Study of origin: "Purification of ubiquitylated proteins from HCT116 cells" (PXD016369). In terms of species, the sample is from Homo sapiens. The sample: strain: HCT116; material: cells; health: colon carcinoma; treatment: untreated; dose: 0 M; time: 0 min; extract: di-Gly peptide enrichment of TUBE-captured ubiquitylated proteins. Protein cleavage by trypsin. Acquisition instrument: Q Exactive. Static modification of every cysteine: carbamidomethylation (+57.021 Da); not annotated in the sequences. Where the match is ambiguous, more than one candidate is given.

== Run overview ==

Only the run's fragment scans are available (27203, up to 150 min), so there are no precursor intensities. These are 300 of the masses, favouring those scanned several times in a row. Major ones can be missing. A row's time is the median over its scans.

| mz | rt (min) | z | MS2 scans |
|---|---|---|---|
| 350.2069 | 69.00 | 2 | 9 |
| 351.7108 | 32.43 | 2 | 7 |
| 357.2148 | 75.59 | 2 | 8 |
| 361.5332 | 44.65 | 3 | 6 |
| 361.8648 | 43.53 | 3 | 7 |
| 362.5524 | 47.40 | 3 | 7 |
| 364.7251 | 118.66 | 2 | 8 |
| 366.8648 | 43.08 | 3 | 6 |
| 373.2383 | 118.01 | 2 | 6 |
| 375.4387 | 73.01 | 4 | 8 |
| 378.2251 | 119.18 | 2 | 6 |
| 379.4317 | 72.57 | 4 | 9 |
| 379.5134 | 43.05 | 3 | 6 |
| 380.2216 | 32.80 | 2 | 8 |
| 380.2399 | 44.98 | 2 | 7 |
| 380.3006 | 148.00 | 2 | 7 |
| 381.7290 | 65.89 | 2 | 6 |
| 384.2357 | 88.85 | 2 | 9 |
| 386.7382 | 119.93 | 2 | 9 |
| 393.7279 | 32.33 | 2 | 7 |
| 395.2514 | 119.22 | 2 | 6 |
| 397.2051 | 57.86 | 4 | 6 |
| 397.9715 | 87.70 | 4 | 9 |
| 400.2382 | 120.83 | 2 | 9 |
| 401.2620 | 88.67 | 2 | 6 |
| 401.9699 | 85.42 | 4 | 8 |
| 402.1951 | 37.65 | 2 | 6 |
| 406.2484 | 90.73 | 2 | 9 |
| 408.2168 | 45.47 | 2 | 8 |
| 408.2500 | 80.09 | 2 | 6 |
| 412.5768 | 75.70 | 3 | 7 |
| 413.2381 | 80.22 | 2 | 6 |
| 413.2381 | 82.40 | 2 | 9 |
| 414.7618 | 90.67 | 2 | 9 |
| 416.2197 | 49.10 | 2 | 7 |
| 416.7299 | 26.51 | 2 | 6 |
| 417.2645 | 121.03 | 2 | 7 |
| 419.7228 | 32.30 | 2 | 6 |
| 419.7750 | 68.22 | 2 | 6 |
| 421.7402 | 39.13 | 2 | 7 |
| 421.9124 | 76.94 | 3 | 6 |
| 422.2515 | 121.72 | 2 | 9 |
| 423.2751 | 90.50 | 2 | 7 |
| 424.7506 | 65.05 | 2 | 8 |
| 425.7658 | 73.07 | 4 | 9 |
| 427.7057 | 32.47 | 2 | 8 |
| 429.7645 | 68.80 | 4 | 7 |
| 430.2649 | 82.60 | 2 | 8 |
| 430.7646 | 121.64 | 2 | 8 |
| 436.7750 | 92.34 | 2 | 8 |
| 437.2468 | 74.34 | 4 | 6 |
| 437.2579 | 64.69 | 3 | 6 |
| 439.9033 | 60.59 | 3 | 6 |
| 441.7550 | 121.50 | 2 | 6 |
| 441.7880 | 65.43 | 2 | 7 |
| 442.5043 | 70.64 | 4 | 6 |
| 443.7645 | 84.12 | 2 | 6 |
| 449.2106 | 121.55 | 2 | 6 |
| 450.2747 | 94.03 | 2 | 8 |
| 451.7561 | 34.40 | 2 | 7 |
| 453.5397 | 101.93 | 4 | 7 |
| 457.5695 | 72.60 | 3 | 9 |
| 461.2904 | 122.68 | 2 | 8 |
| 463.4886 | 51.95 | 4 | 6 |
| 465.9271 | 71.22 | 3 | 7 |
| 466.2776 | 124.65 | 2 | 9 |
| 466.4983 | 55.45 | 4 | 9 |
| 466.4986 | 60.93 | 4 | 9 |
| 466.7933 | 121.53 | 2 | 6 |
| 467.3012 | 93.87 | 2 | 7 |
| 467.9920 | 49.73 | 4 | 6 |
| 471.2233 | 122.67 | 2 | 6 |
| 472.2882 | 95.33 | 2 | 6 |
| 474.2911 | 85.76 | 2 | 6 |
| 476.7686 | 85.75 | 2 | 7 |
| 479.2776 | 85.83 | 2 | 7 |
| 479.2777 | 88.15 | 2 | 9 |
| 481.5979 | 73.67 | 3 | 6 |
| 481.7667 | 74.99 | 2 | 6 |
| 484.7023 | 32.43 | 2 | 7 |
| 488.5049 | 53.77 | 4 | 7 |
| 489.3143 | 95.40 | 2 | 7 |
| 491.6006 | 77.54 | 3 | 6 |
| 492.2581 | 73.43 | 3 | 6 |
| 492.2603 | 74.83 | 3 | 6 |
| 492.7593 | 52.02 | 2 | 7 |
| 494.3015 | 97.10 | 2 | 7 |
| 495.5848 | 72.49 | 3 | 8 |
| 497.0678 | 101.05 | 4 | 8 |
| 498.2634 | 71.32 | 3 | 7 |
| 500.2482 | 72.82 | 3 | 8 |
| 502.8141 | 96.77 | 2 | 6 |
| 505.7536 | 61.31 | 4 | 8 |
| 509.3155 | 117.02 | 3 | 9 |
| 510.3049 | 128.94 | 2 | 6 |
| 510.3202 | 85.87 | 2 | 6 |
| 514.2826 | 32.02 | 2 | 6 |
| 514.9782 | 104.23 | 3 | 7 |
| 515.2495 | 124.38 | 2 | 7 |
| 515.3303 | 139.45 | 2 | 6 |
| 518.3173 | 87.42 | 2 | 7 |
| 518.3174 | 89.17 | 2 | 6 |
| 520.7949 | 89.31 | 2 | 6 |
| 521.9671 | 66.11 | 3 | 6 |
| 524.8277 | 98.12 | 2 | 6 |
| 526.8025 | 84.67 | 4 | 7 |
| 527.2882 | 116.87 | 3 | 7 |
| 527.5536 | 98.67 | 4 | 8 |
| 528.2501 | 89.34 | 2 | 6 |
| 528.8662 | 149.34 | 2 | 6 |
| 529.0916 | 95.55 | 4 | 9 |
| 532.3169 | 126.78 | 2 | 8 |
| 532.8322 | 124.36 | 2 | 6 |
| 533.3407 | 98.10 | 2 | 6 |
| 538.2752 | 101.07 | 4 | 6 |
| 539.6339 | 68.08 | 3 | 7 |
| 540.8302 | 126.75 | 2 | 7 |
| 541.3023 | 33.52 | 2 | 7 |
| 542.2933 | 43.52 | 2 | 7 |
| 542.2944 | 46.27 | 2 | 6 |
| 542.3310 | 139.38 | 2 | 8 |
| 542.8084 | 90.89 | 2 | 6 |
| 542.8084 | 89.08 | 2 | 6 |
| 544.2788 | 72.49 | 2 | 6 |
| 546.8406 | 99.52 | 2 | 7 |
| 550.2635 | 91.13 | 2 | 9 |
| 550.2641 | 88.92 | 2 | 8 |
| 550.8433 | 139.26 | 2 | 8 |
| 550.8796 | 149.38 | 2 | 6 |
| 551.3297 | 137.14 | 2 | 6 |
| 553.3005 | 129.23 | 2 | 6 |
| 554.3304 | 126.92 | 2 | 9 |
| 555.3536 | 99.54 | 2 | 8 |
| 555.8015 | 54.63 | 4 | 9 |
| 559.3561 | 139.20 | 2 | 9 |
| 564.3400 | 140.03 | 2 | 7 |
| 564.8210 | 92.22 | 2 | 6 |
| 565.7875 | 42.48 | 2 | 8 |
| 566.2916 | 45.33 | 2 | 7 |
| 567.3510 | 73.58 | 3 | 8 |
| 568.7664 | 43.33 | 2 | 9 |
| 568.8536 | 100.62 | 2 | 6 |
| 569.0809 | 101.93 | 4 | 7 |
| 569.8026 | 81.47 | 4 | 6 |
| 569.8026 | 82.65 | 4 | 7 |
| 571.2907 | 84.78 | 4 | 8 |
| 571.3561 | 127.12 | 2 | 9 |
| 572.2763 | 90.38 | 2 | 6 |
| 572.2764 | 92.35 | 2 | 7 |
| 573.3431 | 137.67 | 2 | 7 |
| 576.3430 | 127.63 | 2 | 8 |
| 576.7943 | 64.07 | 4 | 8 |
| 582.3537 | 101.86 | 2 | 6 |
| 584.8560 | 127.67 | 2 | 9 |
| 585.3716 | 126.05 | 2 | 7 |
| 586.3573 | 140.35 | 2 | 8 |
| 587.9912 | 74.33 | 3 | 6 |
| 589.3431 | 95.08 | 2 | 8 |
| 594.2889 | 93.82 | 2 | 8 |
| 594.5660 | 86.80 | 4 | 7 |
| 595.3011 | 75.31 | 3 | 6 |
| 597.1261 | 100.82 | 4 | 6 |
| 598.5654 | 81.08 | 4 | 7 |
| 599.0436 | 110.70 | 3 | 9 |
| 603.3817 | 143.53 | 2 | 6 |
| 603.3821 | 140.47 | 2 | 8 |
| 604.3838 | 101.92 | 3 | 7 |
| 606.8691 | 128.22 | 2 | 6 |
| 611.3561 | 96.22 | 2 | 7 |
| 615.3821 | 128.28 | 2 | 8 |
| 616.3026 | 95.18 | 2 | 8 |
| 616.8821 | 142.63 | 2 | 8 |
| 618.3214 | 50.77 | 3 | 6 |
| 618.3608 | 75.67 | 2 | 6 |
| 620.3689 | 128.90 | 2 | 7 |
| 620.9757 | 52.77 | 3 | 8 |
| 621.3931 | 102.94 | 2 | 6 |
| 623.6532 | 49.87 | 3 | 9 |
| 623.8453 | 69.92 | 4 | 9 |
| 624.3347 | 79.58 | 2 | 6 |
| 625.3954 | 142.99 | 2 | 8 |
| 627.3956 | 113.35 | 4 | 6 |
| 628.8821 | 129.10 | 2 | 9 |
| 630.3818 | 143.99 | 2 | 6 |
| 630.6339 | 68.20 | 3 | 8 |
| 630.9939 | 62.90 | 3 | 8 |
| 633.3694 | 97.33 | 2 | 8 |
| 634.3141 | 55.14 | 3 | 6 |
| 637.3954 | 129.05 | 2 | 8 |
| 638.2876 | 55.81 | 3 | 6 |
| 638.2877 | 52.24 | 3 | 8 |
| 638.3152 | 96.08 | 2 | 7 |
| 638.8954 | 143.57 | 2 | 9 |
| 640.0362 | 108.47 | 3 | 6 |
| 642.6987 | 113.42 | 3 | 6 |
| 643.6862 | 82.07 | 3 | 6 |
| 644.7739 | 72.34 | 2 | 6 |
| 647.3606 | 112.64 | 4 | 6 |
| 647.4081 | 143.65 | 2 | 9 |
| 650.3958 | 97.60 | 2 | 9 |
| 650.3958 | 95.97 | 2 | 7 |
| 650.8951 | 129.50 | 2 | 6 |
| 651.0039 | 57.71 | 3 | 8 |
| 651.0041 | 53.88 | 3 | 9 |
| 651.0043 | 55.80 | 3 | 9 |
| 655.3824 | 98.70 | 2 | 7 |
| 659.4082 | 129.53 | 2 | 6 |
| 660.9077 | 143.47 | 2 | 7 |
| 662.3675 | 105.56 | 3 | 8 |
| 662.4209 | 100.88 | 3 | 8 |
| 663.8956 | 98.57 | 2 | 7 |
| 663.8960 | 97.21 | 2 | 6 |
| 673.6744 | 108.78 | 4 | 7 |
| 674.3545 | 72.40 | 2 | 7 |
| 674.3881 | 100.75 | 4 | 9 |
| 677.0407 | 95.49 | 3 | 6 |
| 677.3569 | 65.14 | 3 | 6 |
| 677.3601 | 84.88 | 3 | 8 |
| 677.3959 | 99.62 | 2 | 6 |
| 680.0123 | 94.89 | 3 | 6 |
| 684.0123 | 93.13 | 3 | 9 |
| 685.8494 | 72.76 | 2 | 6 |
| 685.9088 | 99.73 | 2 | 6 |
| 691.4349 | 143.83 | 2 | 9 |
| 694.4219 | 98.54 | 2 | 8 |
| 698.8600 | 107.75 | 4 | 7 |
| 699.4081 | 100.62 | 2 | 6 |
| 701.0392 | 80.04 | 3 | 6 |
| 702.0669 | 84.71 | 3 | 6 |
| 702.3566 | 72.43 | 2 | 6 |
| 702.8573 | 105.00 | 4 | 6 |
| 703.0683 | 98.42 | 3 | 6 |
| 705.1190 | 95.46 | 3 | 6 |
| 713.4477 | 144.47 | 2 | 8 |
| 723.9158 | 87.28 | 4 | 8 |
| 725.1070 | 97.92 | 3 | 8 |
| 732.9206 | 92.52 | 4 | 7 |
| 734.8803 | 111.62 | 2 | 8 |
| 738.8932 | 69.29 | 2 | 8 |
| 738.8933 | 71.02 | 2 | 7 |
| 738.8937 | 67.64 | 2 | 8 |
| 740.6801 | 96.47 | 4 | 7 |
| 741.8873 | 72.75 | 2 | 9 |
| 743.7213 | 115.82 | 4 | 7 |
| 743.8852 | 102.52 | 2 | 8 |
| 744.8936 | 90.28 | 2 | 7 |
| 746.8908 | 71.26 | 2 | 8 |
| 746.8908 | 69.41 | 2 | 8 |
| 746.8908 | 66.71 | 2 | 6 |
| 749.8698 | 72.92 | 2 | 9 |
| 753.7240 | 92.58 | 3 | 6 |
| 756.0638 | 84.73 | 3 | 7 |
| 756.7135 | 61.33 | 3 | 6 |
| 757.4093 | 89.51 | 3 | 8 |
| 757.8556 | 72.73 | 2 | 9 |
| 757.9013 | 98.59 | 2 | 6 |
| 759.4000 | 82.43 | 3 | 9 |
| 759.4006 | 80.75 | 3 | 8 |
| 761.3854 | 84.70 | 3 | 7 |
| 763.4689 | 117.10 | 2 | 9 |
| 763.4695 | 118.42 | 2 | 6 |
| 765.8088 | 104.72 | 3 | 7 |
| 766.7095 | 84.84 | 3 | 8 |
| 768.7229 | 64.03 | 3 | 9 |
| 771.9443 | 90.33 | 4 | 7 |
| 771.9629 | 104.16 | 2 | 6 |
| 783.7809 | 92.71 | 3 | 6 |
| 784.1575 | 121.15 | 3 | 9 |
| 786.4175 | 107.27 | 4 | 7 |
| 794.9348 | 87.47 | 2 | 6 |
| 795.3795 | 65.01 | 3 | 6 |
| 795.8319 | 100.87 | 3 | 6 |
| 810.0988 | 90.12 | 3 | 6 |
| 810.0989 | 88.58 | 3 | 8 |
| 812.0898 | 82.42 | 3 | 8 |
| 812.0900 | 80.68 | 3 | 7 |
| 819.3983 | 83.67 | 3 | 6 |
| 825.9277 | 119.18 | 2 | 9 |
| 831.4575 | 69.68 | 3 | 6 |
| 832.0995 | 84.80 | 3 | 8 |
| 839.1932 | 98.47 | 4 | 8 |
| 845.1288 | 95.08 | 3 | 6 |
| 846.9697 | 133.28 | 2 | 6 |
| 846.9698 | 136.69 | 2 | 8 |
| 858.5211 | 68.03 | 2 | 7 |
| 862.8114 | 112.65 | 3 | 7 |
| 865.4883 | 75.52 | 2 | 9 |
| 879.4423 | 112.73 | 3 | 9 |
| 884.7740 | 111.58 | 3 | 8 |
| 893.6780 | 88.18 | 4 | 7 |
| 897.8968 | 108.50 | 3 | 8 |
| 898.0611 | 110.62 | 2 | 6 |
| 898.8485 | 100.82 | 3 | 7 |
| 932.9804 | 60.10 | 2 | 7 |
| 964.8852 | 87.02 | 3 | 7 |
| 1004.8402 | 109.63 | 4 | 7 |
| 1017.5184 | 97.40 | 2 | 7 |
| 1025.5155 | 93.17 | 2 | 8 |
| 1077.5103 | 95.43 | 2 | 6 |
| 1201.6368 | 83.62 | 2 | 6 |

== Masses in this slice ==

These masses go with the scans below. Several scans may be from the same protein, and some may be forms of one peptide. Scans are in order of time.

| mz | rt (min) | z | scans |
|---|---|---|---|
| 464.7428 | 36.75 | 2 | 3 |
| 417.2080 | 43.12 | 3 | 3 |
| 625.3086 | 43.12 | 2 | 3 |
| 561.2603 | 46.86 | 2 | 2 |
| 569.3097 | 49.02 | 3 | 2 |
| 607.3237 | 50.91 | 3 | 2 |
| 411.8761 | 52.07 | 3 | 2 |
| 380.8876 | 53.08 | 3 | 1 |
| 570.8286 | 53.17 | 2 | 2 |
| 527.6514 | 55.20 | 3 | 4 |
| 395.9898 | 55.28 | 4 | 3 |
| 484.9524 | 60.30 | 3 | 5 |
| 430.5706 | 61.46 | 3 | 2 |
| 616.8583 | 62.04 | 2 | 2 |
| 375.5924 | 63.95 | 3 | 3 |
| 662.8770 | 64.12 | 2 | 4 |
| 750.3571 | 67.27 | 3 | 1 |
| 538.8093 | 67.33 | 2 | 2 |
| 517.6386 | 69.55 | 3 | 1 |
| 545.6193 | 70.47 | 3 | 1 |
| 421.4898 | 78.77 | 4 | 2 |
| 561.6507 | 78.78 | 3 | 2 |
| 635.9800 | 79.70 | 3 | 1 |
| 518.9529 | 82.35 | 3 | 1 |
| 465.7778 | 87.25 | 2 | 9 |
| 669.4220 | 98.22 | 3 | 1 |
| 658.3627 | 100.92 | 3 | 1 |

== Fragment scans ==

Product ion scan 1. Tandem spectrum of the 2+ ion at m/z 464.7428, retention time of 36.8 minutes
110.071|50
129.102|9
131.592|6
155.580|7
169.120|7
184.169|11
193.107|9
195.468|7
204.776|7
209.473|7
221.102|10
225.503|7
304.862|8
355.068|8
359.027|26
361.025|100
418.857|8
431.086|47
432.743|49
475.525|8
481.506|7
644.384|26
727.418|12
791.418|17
Suggested sequence: no peptide assigned

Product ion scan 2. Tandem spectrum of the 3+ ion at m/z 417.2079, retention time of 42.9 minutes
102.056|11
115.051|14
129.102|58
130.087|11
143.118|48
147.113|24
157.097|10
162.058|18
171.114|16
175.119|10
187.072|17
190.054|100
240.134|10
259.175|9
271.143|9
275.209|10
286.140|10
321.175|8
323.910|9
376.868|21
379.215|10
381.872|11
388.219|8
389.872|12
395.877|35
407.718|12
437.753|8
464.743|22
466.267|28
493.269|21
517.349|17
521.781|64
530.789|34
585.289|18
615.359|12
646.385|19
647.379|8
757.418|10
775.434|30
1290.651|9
Suggested sequence: [Acetyl]-M[Oxidation]EGVEEK[GG]KK
Estimated confidence: 98%
Runners-up: nothing close
Annotated peaks: 190.05 b1; 521.78 y8-18^2+; 129.10 y1-18; 395.88 prec-64^3+; 530.79 y8^2+; 775.43 y5; 466.27 y7^2+; 147.11 y1; 646.39 y4; 162.06 a1; 187.07 int EG; 517.35 y3; 102.06 imm. E; 130.09 y1-17; 379.22 y5-18^2+; 275.21 y2; 286.14 int EGV; 157.10 int GV; 757.42 y5-18; 259.18 y3^2+; 388.22 y5^2+; 437.75 y6^2+

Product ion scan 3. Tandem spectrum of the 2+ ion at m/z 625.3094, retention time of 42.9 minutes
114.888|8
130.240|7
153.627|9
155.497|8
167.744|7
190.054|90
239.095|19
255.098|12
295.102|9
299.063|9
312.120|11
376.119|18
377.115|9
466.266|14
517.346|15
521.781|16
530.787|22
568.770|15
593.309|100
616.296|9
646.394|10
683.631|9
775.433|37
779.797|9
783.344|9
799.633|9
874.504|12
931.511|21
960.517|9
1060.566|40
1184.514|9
Suggested sequence: [Acetyl]-M[Oxidation]EGVEEKKK[GG]
Estimated confidence: 45%
Runners-up: [Acetyl]-M[Oxidation]EGVEEK[GG]KK, probability 25%; [Acetyl]-M[Oxidation]EGVEEKK[GG]K, probability 25%
Annotated peaks (first sequence): 593.31 prec-64^2+; 190.05 b1; 1060.57 y8; 775.43 y5; 530.79 y8^2+; 376.12 b3; 521.78 y8-18^2+; 517.35 y3; 466.27 y7^2+; 874.50 y6; 255.10 b2-64; 312.12 b3-64; 646.39 y4

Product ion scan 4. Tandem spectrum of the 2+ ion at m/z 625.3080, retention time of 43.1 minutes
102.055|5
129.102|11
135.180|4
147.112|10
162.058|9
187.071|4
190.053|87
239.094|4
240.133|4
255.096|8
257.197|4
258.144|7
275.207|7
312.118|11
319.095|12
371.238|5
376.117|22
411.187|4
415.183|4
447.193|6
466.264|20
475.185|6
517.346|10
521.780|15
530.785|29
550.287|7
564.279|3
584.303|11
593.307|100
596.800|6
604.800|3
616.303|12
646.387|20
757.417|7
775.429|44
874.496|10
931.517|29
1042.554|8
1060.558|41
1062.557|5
Same neutral mass as scan 2, at another charge and at about the same time. Recurring here: that scan's b1, y1, y2, y3, y4, y5, y7^2+ and y8^2+.
Suggested sequence: [Acetyl]-M[Oxidation]EGVEEK[GG]KK
Estimated confidence: 98%
Runners-up: nothing close
Annotated peaks: 593.31 prec-64^2+; 190.05 b1; 775.43 y5; 1060.56 y8; 931.52 y7; 530.79 y8^2+; 376.12 b3; 466.26 y7^2+; 646.39 y4; 521.78 y8-18^2+; 616.30 prec-18^2+; 319.10 b2; 312.12 b3-64; 129.10 y1-18; 517.35 y3; 147.11 y1; 874.50 y6; 162.06 a1; 255.10 b2-64; 1042.55 y8-18; 275.21 y2; 757.42 y5-18; 475.19 b4; 447.19 a4; 371.24 int K[GG]K; 102.06 imm. E; 187.07 int EG; 257.20 y2-18; 411.19 b4-64; 415.18 int EGVE

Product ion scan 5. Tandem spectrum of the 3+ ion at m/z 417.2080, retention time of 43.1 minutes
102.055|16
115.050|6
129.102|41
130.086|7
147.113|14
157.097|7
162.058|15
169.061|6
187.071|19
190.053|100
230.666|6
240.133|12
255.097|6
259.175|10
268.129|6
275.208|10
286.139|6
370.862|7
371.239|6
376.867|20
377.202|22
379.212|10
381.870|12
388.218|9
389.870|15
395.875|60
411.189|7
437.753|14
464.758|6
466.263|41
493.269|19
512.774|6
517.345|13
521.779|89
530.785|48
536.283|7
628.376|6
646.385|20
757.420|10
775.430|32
The same precursor as scan 2 and at about the same time. The peaks in common include scan 2's y3, y3^2+, y4, y5, y5^2+, y6^2+, y7^2+ and y8^2+.
Suggested sequence: [Acetyl]-M[Oxidation]EGVEEK[GG]KK
Estimated confidence: 75%
Runners-up: [Acetyl]-M[Oxidation]EGVEEKK[GG]K, probability 25%
Annotated peaks (first sequence): 190.05 b1; 521.78 y8-18^2+; 395.88 prec-64^3+; 530.79 y8^2+; 466.26 y7^2+; 129.10 y1-18; 775.43 y5; 646.39 y4; 187.07 int EG; 102.06 imm. E; 162.06 a1; 437.75 y6^2+; 147.11 y1; 517.35 y3; 379.21 y5-18^2+; 259.18 y3^2+; 275.21 y2; 757.42 y5-18; 388.22 y5^2+; 157.10 int GV; 411.19 b4-64; 130.09 y1-17; 268.13 int EGV-18; 169.06 int EG-18; 286.14 int EGV; 255.10 b2-64; 371.24 int K[GG]K; 628.38 y4-18

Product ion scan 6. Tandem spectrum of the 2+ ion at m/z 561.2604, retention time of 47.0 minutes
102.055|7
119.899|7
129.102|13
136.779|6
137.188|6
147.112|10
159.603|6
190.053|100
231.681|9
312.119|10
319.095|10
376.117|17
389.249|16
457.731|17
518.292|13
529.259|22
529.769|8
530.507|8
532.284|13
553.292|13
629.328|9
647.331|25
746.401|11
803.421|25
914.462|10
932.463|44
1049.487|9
Against scan 4, this peptide measures about 128.10 Da lighter. Recurring here: scan 4's b1, b2, b3 and y1. Shifted by that mass: that scan's y3 to 389.25 (y2 here), y4 to 518.29 (y3 here), y5 to 647.33 (y4 here), y6 to 746.40 (y5 here), y7 to 803.42 (y6 here).
Suggested sequence: [Acetyl]-M[Oxidation]EGVEEK[GG]K
Estimated confidence: 99%
Runners-up: nothing close
Annotated peaks: 190.05 b1; 932.46 y7; 647.33 y4; 803.42 y6; 529.26 prec-64^2+; 457.73 y7-18^2+; 376.12 b3; 389.25 y2; 518.29 y3; 129.10 y1-18; 746.40 y5; 147.11 y1; 312.12 b3-64; 914.46 y7-18; 319.10 b2; 629.33 y4-18; 102.06 imm. E

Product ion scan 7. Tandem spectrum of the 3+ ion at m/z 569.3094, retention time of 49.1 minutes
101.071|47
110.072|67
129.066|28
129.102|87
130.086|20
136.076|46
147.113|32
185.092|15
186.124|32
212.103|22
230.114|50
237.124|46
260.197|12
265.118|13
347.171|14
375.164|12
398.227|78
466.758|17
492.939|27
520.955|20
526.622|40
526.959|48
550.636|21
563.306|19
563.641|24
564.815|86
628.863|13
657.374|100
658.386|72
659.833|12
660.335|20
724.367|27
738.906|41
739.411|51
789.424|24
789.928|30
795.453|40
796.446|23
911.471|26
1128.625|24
Suggested sequence: GATYGKPVHHGVNQLK
Estimated confidence: 99%
Runners-up: nothing close
Annotated peaks: 657.37 y12^2+; 129.10 y1-18; 564.82 y10^2+; 398.23 y7^2+; 658.39 y6; 110.07 imm. H; 739.41 y13^2+ M+1; 230.11 b3; 526.96 y14^3+ M+1; 101.07 a2; 136.08 imm. Y; 237.12 int TY-28; 738.91 y13^2+; 526.62 y14^3+; 795.45 y7; 147.11 y1; 186.12 int GK; 789.93 y14^2+ M+1; 129.07 b2; 492.94 y13^3+; 911.47 b9; 563.64 prec-18^3+ M+1; 789.42 y14^2+; 1128.63 y10; 212.10 b3-18; 130.09 y1-17; 660.34 b13^2+ M+1; 563.31 prec-18^3+; 466.76 y8^2+; 628.86 y11^2+; 265.12 int TY; 659.83 b13^2+; 260.20 y2; 375.16 b4-18

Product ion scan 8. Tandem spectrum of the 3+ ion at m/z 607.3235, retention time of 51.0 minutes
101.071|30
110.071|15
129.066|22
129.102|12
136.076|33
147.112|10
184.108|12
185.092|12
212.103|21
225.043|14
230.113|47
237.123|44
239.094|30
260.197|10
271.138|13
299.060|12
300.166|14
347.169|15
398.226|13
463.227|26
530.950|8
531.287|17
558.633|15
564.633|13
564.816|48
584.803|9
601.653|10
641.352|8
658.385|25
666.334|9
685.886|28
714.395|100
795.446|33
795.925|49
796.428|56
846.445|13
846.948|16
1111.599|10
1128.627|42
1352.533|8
Compared with scan 7, the neutral mass is about 114.04 Da heavier. Recurring here: that scan's b3, y1, y2, y6, y7, y7^2+, y10 and y10^2+. Moved by the same mass, divided by the ion's charge: that scan's y11^2+ to 685.89, y12^2+ to 714.40, y13^2+ to 795.93, y13^3+ to 530.95, y14^2+ to 846.45.
Suggested sequence: GATYGK[GG]PVHHGVNQLK
Estimated confidence: 99%
Runners-up: nothing close
Annotated peaks: 714.40 y12^2+; 796.43 y13^2+ M+1; 795.93 y13^2+; 564.82 y10^2+; 230.11 b3; 1128.63 y10; 136.08 imm. Y; 795.45 y7; 101.07 a2; 685.89 y11^2+; 463.23 int YGK[GG]; 658.39 y6; 129.07 b2; 212.10 b3-18; 846.95 y14^2+ M+1; 110.07 imm. H; 300.17 int GK[GG]; 271.14 int GVN; 846.45 y14^2+; 564.63 y14^3+; 398.23 y7^2+; 129.10 y1-18; 260.20 y2; 147.11 y1; 1111.60 y10-17; 601.65 prec-17^3+; 530.95 y13^3+; 641.35 y6-17

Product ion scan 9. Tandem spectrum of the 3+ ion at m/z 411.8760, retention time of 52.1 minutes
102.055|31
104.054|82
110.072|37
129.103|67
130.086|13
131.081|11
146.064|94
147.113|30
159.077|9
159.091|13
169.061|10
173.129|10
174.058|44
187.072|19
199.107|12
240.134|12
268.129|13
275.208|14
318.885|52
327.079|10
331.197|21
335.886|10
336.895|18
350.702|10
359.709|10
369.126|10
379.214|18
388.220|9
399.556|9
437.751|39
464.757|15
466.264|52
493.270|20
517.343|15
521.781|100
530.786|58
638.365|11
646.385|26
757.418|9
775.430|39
Against scan 4, this peptide measures about 16.00 Da lighter. The peaks in common include scan 4's y1, y2, y3, y4, y5, y7^2+ and y8^2+. Moved by the same mass: scan 4's b1 to 174.06.
Suggested sequence: [Acetyl]-MEGVEEK[GG]KK
Estimated confidence: 98%
Runners-up: nothing close
Annotated peaks: 521.78 y8-18^2+; 146.06 a1; 104.05 imm. M; 129.10 y1-18; 530.79 y8^2+; 466.26 y7^2+; 174.06 b1; 437.75 y6^2+; 775.43 y5; 102.06 imm. E; 147.11 y1; 646.39 y4; 187.07 int EG; 379.21 y5-18^2+; 517.34 y3; 275.21 y2; 130.09 y1-17; 169.06 int EG-18; 388.22 y5^2+; 159.08 int EG-28; 757.42 y5-18

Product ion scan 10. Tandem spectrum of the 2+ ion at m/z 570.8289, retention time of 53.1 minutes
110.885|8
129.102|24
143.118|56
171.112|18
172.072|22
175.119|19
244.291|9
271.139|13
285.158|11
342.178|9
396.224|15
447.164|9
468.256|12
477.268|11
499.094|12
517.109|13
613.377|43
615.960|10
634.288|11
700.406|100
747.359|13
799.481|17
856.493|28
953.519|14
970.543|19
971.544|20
Suggested sequence: GINGVSPK[GG]VR
Estimated confidence: 99%
Runners-up: nothing close
Annotated peaks: 700.41 y5; 143.12 a2; 613.38 y4; 856.49 y7; 172.07 int NG; 971.54 y8 M+1; 970.54 y8; 175.12 y1; 171.11 b2; 799.48 y6; 953.52 y8-17; 271.14 int NGV; 285.16 b3; 477.27 y8-17^2+; 342.18 b4

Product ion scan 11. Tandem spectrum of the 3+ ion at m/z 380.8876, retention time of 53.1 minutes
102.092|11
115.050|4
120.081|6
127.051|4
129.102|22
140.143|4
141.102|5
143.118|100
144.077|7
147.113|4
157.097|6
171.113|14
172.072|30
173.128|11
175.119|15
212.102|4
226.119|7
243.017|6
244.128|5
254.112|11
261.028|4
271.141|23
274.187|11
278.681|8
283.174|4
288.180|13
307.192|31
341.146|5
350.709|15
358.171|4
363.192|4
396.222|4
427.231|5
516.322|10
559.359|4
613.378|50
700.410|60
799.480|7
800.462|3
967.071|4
The same neutral mass as scan 10, in a different charge state and at about the same time. Recurring here: that scan's b2, y1, y4, y5 and y6.
Suggested sequence: GINGVSPK[GG]VR
Estimated confidence: 99%
Runners-up: nothing close
Annotated peaks: 143.12 a2; 700.41 y5; 613.38 y4; 307.19 y4^2+; 172.07 int NG; 271.14 int NGV; 129.10 int GV-28; 175.12 y1; 350.71 y5^2+; 171.11 b2; 274.19 y2; 516.32 y3; 799.48 y6; 144.08 int NG-28; 226.12 int GVS-18; 157.10 int GV; 427.23 int SPK[GG]; 244.13 int GVS; 358.17 int NGVS

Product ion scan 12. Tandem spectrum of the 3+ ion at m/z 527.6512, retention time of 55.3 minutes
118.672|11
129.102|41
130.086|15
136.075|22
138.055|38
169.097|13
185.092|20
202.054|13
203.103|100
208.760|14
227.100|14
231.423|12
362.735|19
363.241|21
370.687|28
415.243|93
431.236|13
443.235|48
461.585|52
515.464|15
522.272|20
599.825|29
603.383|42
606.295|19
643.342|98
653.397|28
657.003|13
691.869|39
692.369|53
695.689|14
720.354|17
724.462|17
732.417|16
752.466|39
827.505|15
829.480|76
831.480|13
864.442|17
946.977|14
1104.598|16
Suggested sequence: KKEVPAVPETLK[GG]K
Estimated confidence: 85%
Runners-up: nothing close
Annotated peaks: 415.24 y6^2+; 829.48 y6; 603.38 y4; 129.10 b2^2+; 752.47 b7; 653.40 b6; 130.09 y1-17

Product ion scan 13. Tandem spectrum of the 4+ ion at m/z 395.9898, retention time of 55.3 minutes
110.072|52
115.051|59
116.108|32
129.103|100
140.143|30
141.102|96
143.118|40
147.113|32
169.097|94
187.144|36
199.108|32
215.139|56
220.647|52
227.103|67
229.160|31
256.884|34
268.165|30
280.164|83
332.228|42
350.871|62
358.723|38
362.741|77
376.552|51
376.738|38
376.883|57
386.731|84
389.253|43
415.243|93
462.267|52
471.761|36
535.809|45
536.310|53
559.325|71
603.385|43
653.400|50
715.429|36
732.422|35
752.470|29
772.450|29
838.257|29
Same neutral mass as scan 12, in a different charge state and at about the same time. Recurring here: that scan's b2^2+, b6, b7, y4 and y6^2+.
Suggested sequence: KKEVPAVPETLK[GG]K
Estimated confidence: 98%
Runners-up: nothing close
Annotated peaks: 129.10 b2^2+; 415.24 y6^2+; 653.40 b6; 603.39 y4; 389.25 y2; 376.74 b7^2+; 732.42 y5; 147.11 y1; 268.17 int VPA; 752.47 b7

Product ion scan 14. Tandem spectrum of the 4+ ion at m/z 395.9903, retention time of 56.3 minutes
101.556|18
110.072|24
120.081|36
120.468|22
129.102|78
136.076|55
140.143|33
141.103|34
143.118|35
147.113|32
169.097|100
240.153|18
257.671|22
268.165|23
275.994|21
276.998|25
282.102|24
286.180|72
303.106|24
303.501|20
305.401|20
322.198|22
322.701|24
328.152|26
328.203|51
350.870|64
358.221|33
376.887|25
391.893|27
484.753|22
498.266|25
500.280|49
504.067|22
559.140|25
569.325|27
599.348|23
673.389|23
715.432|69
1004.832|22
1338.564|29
Suggested sequence: K[GG]KEVPAVPETLKK
Estimated confidence: 70%
Runners-up: KK[GG]EVPAVPETLKK, probability 20%
Annotated peaks (first sequence): 129.10 y1-18; 715.43 y6; 328.20 y9^3+; 500.28 b3; 358.22 y6^2+; 147.11 y1; 599.35 b4

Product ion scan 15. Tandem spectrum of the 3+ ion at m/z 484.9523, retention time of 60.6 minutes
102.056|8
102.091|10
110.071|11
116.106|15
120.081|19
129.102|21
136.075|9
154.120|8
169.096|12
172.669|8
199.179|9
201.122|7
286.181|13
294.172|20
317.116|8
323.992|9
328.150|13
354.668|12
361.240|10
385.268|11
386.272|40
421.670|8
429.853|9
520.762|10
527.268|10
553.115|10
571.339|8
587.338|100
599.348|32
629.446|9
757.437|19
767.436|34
Suggested sequence: K[GG]KEVPAVPETLK
Estimated confidence: 50%
Runners-up: KK[GG]EVPAVPETLK, probability 40%
Annotated peaks (first sequence): 587.34 y5; 767.44 b6; 599.35 b4; 129.10 y1-18; 294.17 y5^2+; 757.44 y7; 328.15 int PET; 169.10 int PA; 361.24 y3; 102.06 imm. E

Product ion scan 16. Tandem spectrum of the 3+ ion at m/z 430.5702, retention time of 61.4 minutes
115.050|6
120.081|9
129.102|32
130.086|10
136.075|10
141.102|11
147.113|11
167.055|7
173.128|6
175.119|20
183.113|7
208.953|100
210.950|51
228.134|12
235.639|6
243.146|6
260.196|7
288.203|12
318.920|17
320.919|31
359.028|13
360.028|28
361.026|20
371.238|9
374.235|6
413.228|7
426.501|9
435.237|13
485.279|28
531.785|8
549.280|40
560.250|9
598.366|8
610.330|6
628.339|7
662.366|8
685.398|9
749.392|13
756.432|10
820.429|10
Suggested sequence: LNK[GG]ASINM[Oxidation]LR
Estimated confidence: 99%
Runners-up: nothing close
Annotated peaks: 549.28 y4; 485.28 y4-64; 175.12 y1; 749.39 y6; 435.24 y3; 228.13 b2; 288.20 y2; 820.43 y7; 756.43 y7-64; 685.40 y6-64; 371.24 y3-64; 662.37 y5; 598.37 y5-64; 531.79 y8^2+; 628.34 b5; 235.64 b3^2+; 610.33 b5-18

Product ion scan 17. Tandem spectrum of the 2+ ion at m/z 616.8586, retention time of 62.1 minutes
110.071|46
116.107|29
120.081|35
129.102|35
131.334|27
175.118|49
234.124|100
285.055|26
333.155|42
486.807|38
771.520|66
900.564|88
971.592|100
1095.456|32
Suggested sequence: NFAELK[GG]IKR
Estimated confidence: 60%
Runners-up: NFAELKIK[GG]R, probability 35%
Annotated peaks (first sequence): 971.59 y7; 234.12 a2; 900.56 y6; 771.52 y5; 175.12 y1; 333.16 b3; 120.08 imm. F

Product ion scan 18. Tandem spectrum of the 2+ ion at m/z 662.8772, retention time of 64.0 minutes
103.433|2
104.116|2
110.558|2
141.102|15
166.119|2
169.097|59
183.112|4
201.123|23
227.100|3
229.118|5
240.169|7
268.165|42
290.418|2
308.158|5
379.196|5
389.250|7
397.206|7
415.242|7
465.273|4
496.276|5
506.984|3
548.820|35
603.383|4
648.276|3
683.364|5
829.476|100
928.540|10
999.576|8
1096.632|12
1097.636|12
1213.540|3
Relative to scan 13, this peptide measures about 256.19 Da lighter. The peaks in common include that scan's y2, y4 and y6^2+. Moved by the same mass: that scan's b6 to 397.21 (b4 here), b7 to 496.28 (b5 here).
Suggested sequence: EVPAVPETLK[GG]K
Estimated confidence: 95%
Runners-up: nothing close
Annotated peaks: 829.48 y6; 169.10 int PA; 268.17 int VPA; 548.82 y9^2+; 201.12 a2; 141.10 int PA-28; 1097.64 y9 M+1; 1096.63 y9; 928.54 y7; 999.58 y8; 397.21 b4; 389.25 y2; 415.24 y6^2+; 496.28 b5; 229.12 b2; 379.20 b4-18; 308.16 b3-18; 603.38 y4; 227.10 int PE

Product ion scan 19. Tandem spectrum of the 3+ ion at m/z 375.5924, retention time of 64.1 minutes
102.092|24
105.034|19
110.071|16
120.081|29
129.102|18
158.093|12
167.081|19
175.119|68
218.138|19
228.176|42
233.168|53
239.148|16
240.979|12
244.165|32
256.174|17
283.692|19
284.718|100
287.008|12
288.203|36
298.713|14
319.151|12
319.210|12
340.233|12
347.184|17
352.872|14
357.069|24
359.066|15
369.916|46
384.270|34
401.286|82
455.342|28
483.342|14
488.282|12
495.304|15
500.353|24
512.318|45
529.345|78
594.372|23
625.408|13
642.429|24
Suggested sequence: VRKVLQLLR
Estimated confidence: 99%
Runners-up: nothing close
Annotated peaks: 401.29 y3; 529.35 y4; 175.12 y1; 233.17 b4-18^2+; 369.92 prec-17^3+; 512.32 y4-17; 288.20 y2; 384.27 b3; 120.08 b2-17^2+; 455.34 a4; 642.43 y5; 256.17 b2; 239.15 b2-17; 298.71 b5^2+; 483.34 b4; 625.41 y5-17; 158.09 y1-17

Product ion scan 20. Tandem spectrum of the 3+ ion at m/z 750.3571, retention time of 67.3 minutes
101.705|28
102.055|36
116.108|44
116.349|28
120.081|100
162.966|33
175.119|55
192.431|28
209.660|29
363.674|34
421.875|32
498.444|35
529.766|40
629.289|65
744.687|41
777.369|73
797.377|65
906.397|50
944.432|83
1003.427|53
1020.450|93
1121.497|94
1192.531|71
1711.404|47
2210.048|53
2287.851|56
Suggested sequence: SPTQSQPAFLATNEEK[GG]CAR
Estimated confidence: 98%
Runners-up: nothing close
Annotated peaks: 120.08 imm. F; 1121.50 y8; 1020.45 y7; 944.43 b9; 777.37 y5; 1192.53 y9; 629.29 b6; 797.38 b8; 175.12 y1; 1003.43 y7-17; 906.40 y6; 744.69 prec-17^3+; 102.06 imm. E

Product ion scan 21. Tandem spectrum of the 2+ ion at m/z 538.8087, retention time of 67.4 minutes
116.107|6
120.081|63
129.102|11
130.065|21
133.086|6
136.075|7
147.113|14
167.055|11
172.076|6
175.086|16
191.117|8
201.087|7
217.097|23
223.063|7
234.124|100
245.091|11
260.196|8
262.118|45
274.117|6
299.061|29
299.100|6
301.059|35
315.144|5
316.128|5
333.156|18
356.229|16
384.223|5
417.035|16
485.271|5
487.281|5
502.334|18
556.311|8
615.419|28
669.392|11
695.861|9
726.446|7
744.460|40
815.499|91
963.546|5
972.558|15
Suggested sequence: NFAELK[GG]IK
Estimated confidence: 99%
Runners-up: nothing close
Annotated peaks: 234.12 a2; 815.50 y6; 120.08 imm. F; 262.12 b2; 744.46 y5; 615.42 y4; 333.16 b3; 502.33 y3; 356.23 int LK[GG]; 147.11 y1; 129.10 y1-18; 245.09 b2-17; 556.31 int AELK[GG]; 260.20 y2; 726.45 y5-18; 201.09 int AE; 485.27 int ELK[GG]; 315.14 b3-18; 316.13 b3-17

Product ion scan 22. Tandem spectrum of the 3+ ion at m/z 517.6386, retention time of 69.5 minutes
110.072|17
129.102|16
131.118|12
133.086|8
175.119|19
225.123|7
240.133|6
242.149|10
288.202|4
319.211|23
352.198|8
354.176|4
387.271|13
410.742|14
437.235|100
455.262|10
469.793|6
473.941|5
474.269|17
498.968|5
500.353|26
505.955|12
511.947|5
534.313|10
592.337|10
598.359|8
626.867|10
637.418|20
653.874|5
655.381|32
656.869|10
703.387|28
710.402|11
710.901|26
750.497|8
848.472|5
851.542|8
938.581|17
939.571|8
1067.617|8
Suggested sequence: unknown

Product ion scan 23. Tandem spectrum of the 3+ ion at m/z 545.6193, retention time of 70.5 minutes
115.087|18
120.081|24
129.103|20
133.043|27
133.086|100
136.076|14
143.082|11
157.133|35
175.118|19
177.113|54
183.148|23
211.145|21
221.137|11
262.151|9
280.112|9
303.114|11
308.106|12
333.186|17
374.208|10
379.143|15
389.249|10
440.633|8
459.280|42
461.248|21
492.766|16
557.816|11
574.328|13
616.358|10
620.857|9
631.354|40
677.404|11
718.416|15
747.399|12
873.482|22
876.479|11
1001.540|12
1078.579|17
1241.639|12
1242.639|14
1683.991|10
Suggested sequence: AACFAIQK[GG]GLQASR
Estimated confidence: 99%
Runners-up: nothing close
Annotated peaks: 631.35 y6; 133.04 imm. C(cam); 120.08 imm. F; 873.48 y7; 461.25 y4; 175.12 y1; 115.09 a2; 333.19 y3; 492.77 y8-17^2+; 379.14 int ACF; 574.33 y5; 1001.54 y8; 303.11 b3; 143.08 b2; 557.82 y9^2+; 262.15 y2

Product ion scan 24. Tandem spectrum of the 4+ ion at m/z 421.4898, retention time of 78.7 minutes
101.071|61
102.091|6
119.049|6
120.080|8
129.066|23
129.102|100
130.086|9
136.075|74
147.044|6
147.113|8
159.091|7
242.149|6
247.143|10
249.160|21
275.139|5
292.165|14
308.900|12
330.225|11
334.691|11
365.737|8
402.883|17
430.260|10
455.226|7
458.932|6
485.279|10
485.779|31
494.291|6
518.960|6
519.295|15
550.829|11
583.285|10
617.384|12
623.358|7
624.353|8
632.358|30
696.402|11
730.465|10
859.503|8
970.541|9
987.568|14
Suggested sequence: GAYKYIQELWRKK
Estimated confidence: 99%
Runners-up: nothing close
Annotated peaks: 129.10 y1-18; 136.08 imm. Y; 101.07 a2; 485.78 y7-17^2+; 632.36 y9^2+; 129.07 b2; 292.17 int YK; 987.57 y7; 617.38 y4; 696.40 y10^2+; 550.83 y8^2+; 430.26 y6^2+; 485.28 y7-18^2+; 583.29 b5; 730.47 y5; 130.09 y1-17; 970.54 y7-17; 365.74 y5^2+; 859.50 y6; 147.11 y1; 455.23 int YKY; 159.09 imm. W; 623.36 y9-18^2+; 242.15 int IQ; 518.96 y11^3+; 494.29 y7^2+

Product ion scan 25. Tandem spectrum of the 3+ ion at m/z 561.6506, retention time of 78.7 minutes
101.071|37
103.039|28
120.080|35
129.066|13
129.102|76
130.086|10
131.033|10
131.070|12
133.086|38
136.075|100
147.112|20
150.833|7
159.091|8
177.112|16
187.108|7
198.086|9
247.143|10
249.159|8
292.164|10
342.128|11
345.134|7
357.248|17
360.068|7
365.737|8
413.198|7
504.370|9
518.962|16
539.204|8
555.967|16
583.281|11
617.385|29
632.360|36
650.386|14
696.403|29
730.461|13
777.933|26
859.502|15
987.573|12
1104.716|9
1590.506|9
The same neutral mass as scan 24, in a different charge state and at about the same time. Shared peaks include that scan's y4, y5, y5^2+, y6, y7, y9^2+, y10^2+ and y11^3+.
Suggested sequence: GAYKYIQELWRKK
Estimated confidence: 99%
Runners-up: nothing close
Annotated peaks: 136.08 imm. Y; 129.10 y1-18; 101.07 a2; 632.36 y9^2+; 696.40 y10^2+; 617.39 y4; 777.93 y11^2+; 147.11 y1; 518.96 y11^3+; 555.97 prec-17^3+; 859.50 y6; 129.07 b2; 730.46 y5; 987.57 y7; 583.28 b5; 292.16 int YK; 130.09 y1-17; 159.09 imm. W; 365.74 y5^2+

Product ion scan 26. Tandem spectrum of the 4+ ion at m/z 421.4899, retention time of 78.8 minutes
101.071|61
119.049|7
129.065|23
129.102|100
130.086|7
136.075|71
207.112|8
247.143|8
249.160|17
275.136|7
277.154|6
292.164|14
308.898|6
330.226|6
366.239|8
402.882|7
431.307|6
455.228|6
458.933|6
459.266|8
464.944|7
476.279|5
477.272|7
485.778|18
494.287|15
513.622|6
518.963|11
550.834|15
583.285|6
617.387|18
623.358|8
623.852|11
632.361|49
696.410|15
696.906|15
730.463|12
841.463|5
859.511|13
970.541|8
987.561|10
Same precursor as scan 24 and at about the same time. Shared peaks include that scan's y5, y6, y7, y7^2+, y8^2+, y9^2+, y10^2+ and y11^3+.
Suggested sequence: GAYKYIQELWRKK
Estimated confidence: 99%
Runners-up: nothing close
Annotated peaks: 129.10 y1-18; 136.08 imm. Y; 101.07 a2; 632.36 y9^2+; 129.07 b2; 485.78 y7-17^2+; 617.39 y4; 249.16 int YI-28; 550.83 y8^2+; 696.91 y10^2+ M+1; 494.29 y7^2+; 696.41 y10^2+; 292.16 int YK; 859.51 y6; 730.46 y5; 623.85 y9-17^2+; 518.96 y11^3+; 987.56 y7; 623.36 y9-18^2+; 970.54 y7-17; 130.09 y1-17; 431.31 y3; 277.15 int YI; 455.23 int YKY; 583.29 b5

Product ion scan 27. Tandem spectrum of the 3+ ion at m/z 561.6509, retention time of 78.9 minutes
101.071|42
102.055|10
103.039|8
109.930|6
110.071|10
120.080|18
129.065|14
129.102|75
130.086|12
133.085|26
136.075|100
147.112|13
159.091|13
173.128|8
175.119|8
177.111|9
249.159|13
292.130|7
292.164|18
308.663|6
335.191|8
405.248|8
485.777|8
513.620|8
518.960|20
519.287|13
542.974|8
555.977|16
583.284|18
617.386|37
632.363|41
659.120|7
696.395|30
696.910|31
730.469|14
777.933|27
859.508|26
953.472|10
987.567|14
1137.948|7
The same neutral mass as scan 26, in a different charge state and at about the same time. The peaks in common include that scan's b2, b5, y4, y5, y6, y7, y9^2+ and y11^3+.
Suggested sequence: GAYKYIQELWRKK
Estimated confidence: 99%
Runners-up: nothing close
Annotated peaks: 136.08 imm. Y; 129.10 y1-18; 101.07 a2; 632.36 y9^2+; 617.39 y4; 777.93 y11^2+; 859.51 y6; 518.96 y11^3+; 292.16 int YK; 583.28 b5; 555.98 prec-17^3+; 129.07 b2; 730.47 y5; 987.57 y7; 147.11 y1; 159.09 imm. W; 130.09 y1-17; 953.47 b8; 102.06 imm. E; 405.25 int KYI; 485.78 y7-17^2+; 292.13 b3

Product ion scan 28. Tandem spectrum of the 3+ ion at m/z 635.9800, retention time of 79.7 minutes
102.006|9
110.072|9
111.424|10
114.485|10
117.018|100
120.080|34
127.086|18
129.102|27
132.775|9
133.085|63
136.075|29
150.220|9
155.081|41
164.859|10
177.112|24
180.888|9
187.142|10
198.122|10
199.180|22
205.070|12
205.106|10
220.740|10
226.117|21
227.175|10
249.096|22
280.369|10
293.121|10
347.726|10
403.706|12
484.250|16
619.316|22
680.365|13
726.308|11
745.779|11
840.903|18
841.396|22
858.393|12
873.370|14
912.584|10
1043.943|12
Suggested sequence: GPAPGSK[GG]PVQFMDFEGK
Estimated confidence: 90%
Runners-up: nothing close
Annotated peaks: 155.08 b2; 120.08 imm. F; 129.10 y1-18; 226.12 b3; 840.90 y14^2+; 127.09 a2; 484.25 int PGSK[GG]; 873.37 y7; 680.37 int PGSK[GG]PV; 403.71 b8^2+; 726.31 y6; 198.12 a3

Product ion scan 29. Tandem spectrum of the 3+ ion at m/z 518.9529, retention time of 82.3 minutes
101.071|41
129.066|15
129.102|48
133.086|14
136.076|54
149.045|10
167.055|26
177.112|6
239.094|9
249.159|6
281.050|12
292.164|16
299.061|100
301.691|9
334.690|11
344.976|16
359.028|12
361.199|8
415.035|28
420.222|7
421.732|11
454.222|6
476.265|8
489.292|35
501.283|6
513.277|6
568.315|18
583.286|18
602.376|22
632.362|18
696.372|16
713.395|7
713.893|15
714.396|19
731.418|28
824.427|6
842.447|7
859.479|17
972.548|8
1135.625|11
Against scan 25, this peptide measures about 128.09 Da lighter. Shared peaks include that scan's b2 and b5. Shifted by that mass, divided by the ion's charge: scan 25's y4 to 489.29 (y3 here), y5 to 602.38 (y4 here), y5^2+ to 301.69 (y4^2+ here), y6 to 731.42 (y5 here), y7 to 859.48 (y6 here).
Suggested sequence: GAYKYIQELWRK
Estimated confidence: 99%
Runners-up: nothing close
Annotated peaks: 136.08 imm. Y; 129.10 y1-18; 101.07 a2; 489.29 y3; 731.42 y5; 602.38 y4; 714.40 y5-17; 568.32 y8^2+; 583.29 b5; 632.36 y9^2+; 859.48 y6; 696.37 b6; 292.16 int YK; 713.89 y10^2+; 129.07 b2; 1135.63 y8; 421.73 y6-17^2+; 301.69 y4^2+; 476.27 y10^3+; 842.45 y6-17; 420.22 b4; 513.28 prec-17^3+; 824.43 b7

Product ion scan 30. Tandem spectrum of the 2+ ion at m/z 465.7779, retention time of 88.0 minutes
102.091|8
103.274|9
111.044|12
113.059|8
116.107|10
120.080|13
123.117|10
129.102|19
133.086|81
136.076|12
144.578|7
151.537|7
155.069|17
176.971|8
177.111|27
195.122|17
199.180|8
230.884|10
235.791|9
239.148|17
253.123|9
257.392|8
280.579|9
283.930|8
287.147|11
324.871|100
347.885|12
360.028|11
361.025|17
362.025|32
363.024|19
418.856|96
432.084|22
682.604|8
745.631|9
Suggested sequence: no reliable match

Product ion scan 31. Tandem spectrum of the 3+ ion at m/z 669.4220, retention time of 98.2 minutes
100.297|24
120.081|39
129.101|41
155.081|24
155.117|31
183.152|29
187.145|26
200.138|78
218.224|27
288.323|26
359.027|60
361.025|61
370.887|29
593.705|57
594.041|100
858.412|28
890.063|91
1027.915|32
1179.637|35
Suggested sequence: no confident match

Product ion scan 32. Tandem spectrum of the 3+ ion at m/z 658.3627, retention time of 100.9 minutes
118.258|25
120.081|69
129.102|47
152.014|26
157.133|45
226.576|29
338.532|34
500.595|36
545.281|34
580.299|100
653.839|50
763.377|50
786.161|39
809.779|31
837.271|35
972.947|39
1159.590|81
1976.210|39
Suggested sequence: ALQQLLFPGK[GG]AFSWPR
Estimated confidence: 90%
Runners-up: nothing close
Annotated peaks: 580.30 y9^2+; 1159.59 y9; 120.08 imm. F; 653.84 y10^2+; 763.38 y6; 157.13 a2; 545.28 y4

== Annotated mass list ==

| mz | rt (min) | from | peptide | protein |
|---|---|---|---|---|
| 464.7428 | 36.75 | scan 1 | unassigned | - |
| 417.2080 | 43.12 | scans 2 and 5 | [Acetyl]-M[Oxidation]EGVEEK[GG]KK | RPL7 |
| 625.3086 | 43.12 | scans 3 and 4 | [Acetyl]-M[Oxidation]EGVEEK[GG]KK | RPL7 |
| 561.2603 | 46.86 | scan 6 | [Acetyl]-M[Oxidation]EGVEEK[GG]K | RPL7 |
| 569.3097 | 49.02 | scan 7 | GATYGKPVHHGVNQLK | RPL15 |
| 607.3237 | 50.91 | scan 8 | GATYGK[GG]PVHHGVNQLK | RPL15 |
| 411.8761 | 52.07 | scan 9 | [Acetyl]-MEGVEEK[GG]KK | RPL7 |
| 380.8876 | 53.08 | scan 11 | GINGVSPK[GG]VR | RPL7 |
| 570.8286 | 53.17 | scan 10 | GINGVSPK[GG]VR | RPL7 |
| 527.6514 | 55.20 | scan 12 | KKEVPAVPETLK[GG]K | RPL7 |
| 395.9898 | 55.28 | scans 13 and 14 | KKEVPAVPETLK[GG]K | RPL7 |
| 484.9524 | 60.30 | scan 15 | K[GG]KEVPAVPETLK (site uncertain) | RPL7 |
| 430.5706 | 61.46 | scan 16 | LNK[GG]ASINM[Oxidation]LR | RPL7 |
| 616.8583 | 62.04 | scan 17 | NFAELK[GG]IKR (site uncertain) | RPL7 |
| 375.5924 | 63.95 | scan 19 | VRKVLQLLR | RPL7 |
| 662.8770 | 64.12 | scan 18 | EVPAVPETLK[GG]K | RPL7 |
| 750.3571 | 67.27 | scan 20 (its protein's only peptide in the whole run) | SPTQSQPAFLATNEEK[GG]CAR | CCDC14 (rests on one peptide) |
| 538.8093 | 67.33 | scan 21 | NFAELK[GG]IK | RPL7 |
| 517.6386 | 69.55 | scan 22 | unassigned | - |
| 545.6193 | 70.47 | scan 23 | AACFAIQK[GG]GLQASR | SPTLC1 |
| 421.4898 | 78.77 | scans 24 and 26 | GAYKYIQELWRKK | RPL15 |
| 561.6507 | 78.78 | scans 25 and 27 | GAYKYIQELWRKK | RPL15 |
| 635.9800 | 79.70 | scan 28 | GPAPGSK[GG]PVQFMDFEGK | SLC38A5 |
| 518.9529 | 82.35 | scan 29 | GAYKYIQELWRK | RPL15 |
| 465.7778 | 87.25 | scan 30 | unassigned | - |
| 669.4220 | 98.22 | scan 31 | unassigned | - |
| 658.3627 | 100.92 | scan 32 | ALQQLLFPGK[GG]AFSWPR | SLC38A5 |

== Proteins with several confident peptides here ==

- Scans 2, 3, 4, 5, 6, 9, 10, 11, 12, 13, 14, 15, 16, 17, 18, 19 and 21: 10 peptides of Large ribosomal subunit protein uL30 (RPL7, P18124). These scans cover residues 1-20, 24-32, 97-113 and 125-134 of its 248 residues.
- Scans 7, 8, 24, 25, 26, 27 and 29: 3 peptides of Large ribosomal subunit protein eL15 (RPL15, P61313). These scans cover residues 2-14 and 78-93 of its 204 residues.
- Scans 28 and 32: 2 peptides of Sodium-coupled neutral amino acid transporter 5 (SLC38A5, Q8WUX1). These scans cover residues 31-47 and 360-375 of its 472 residues.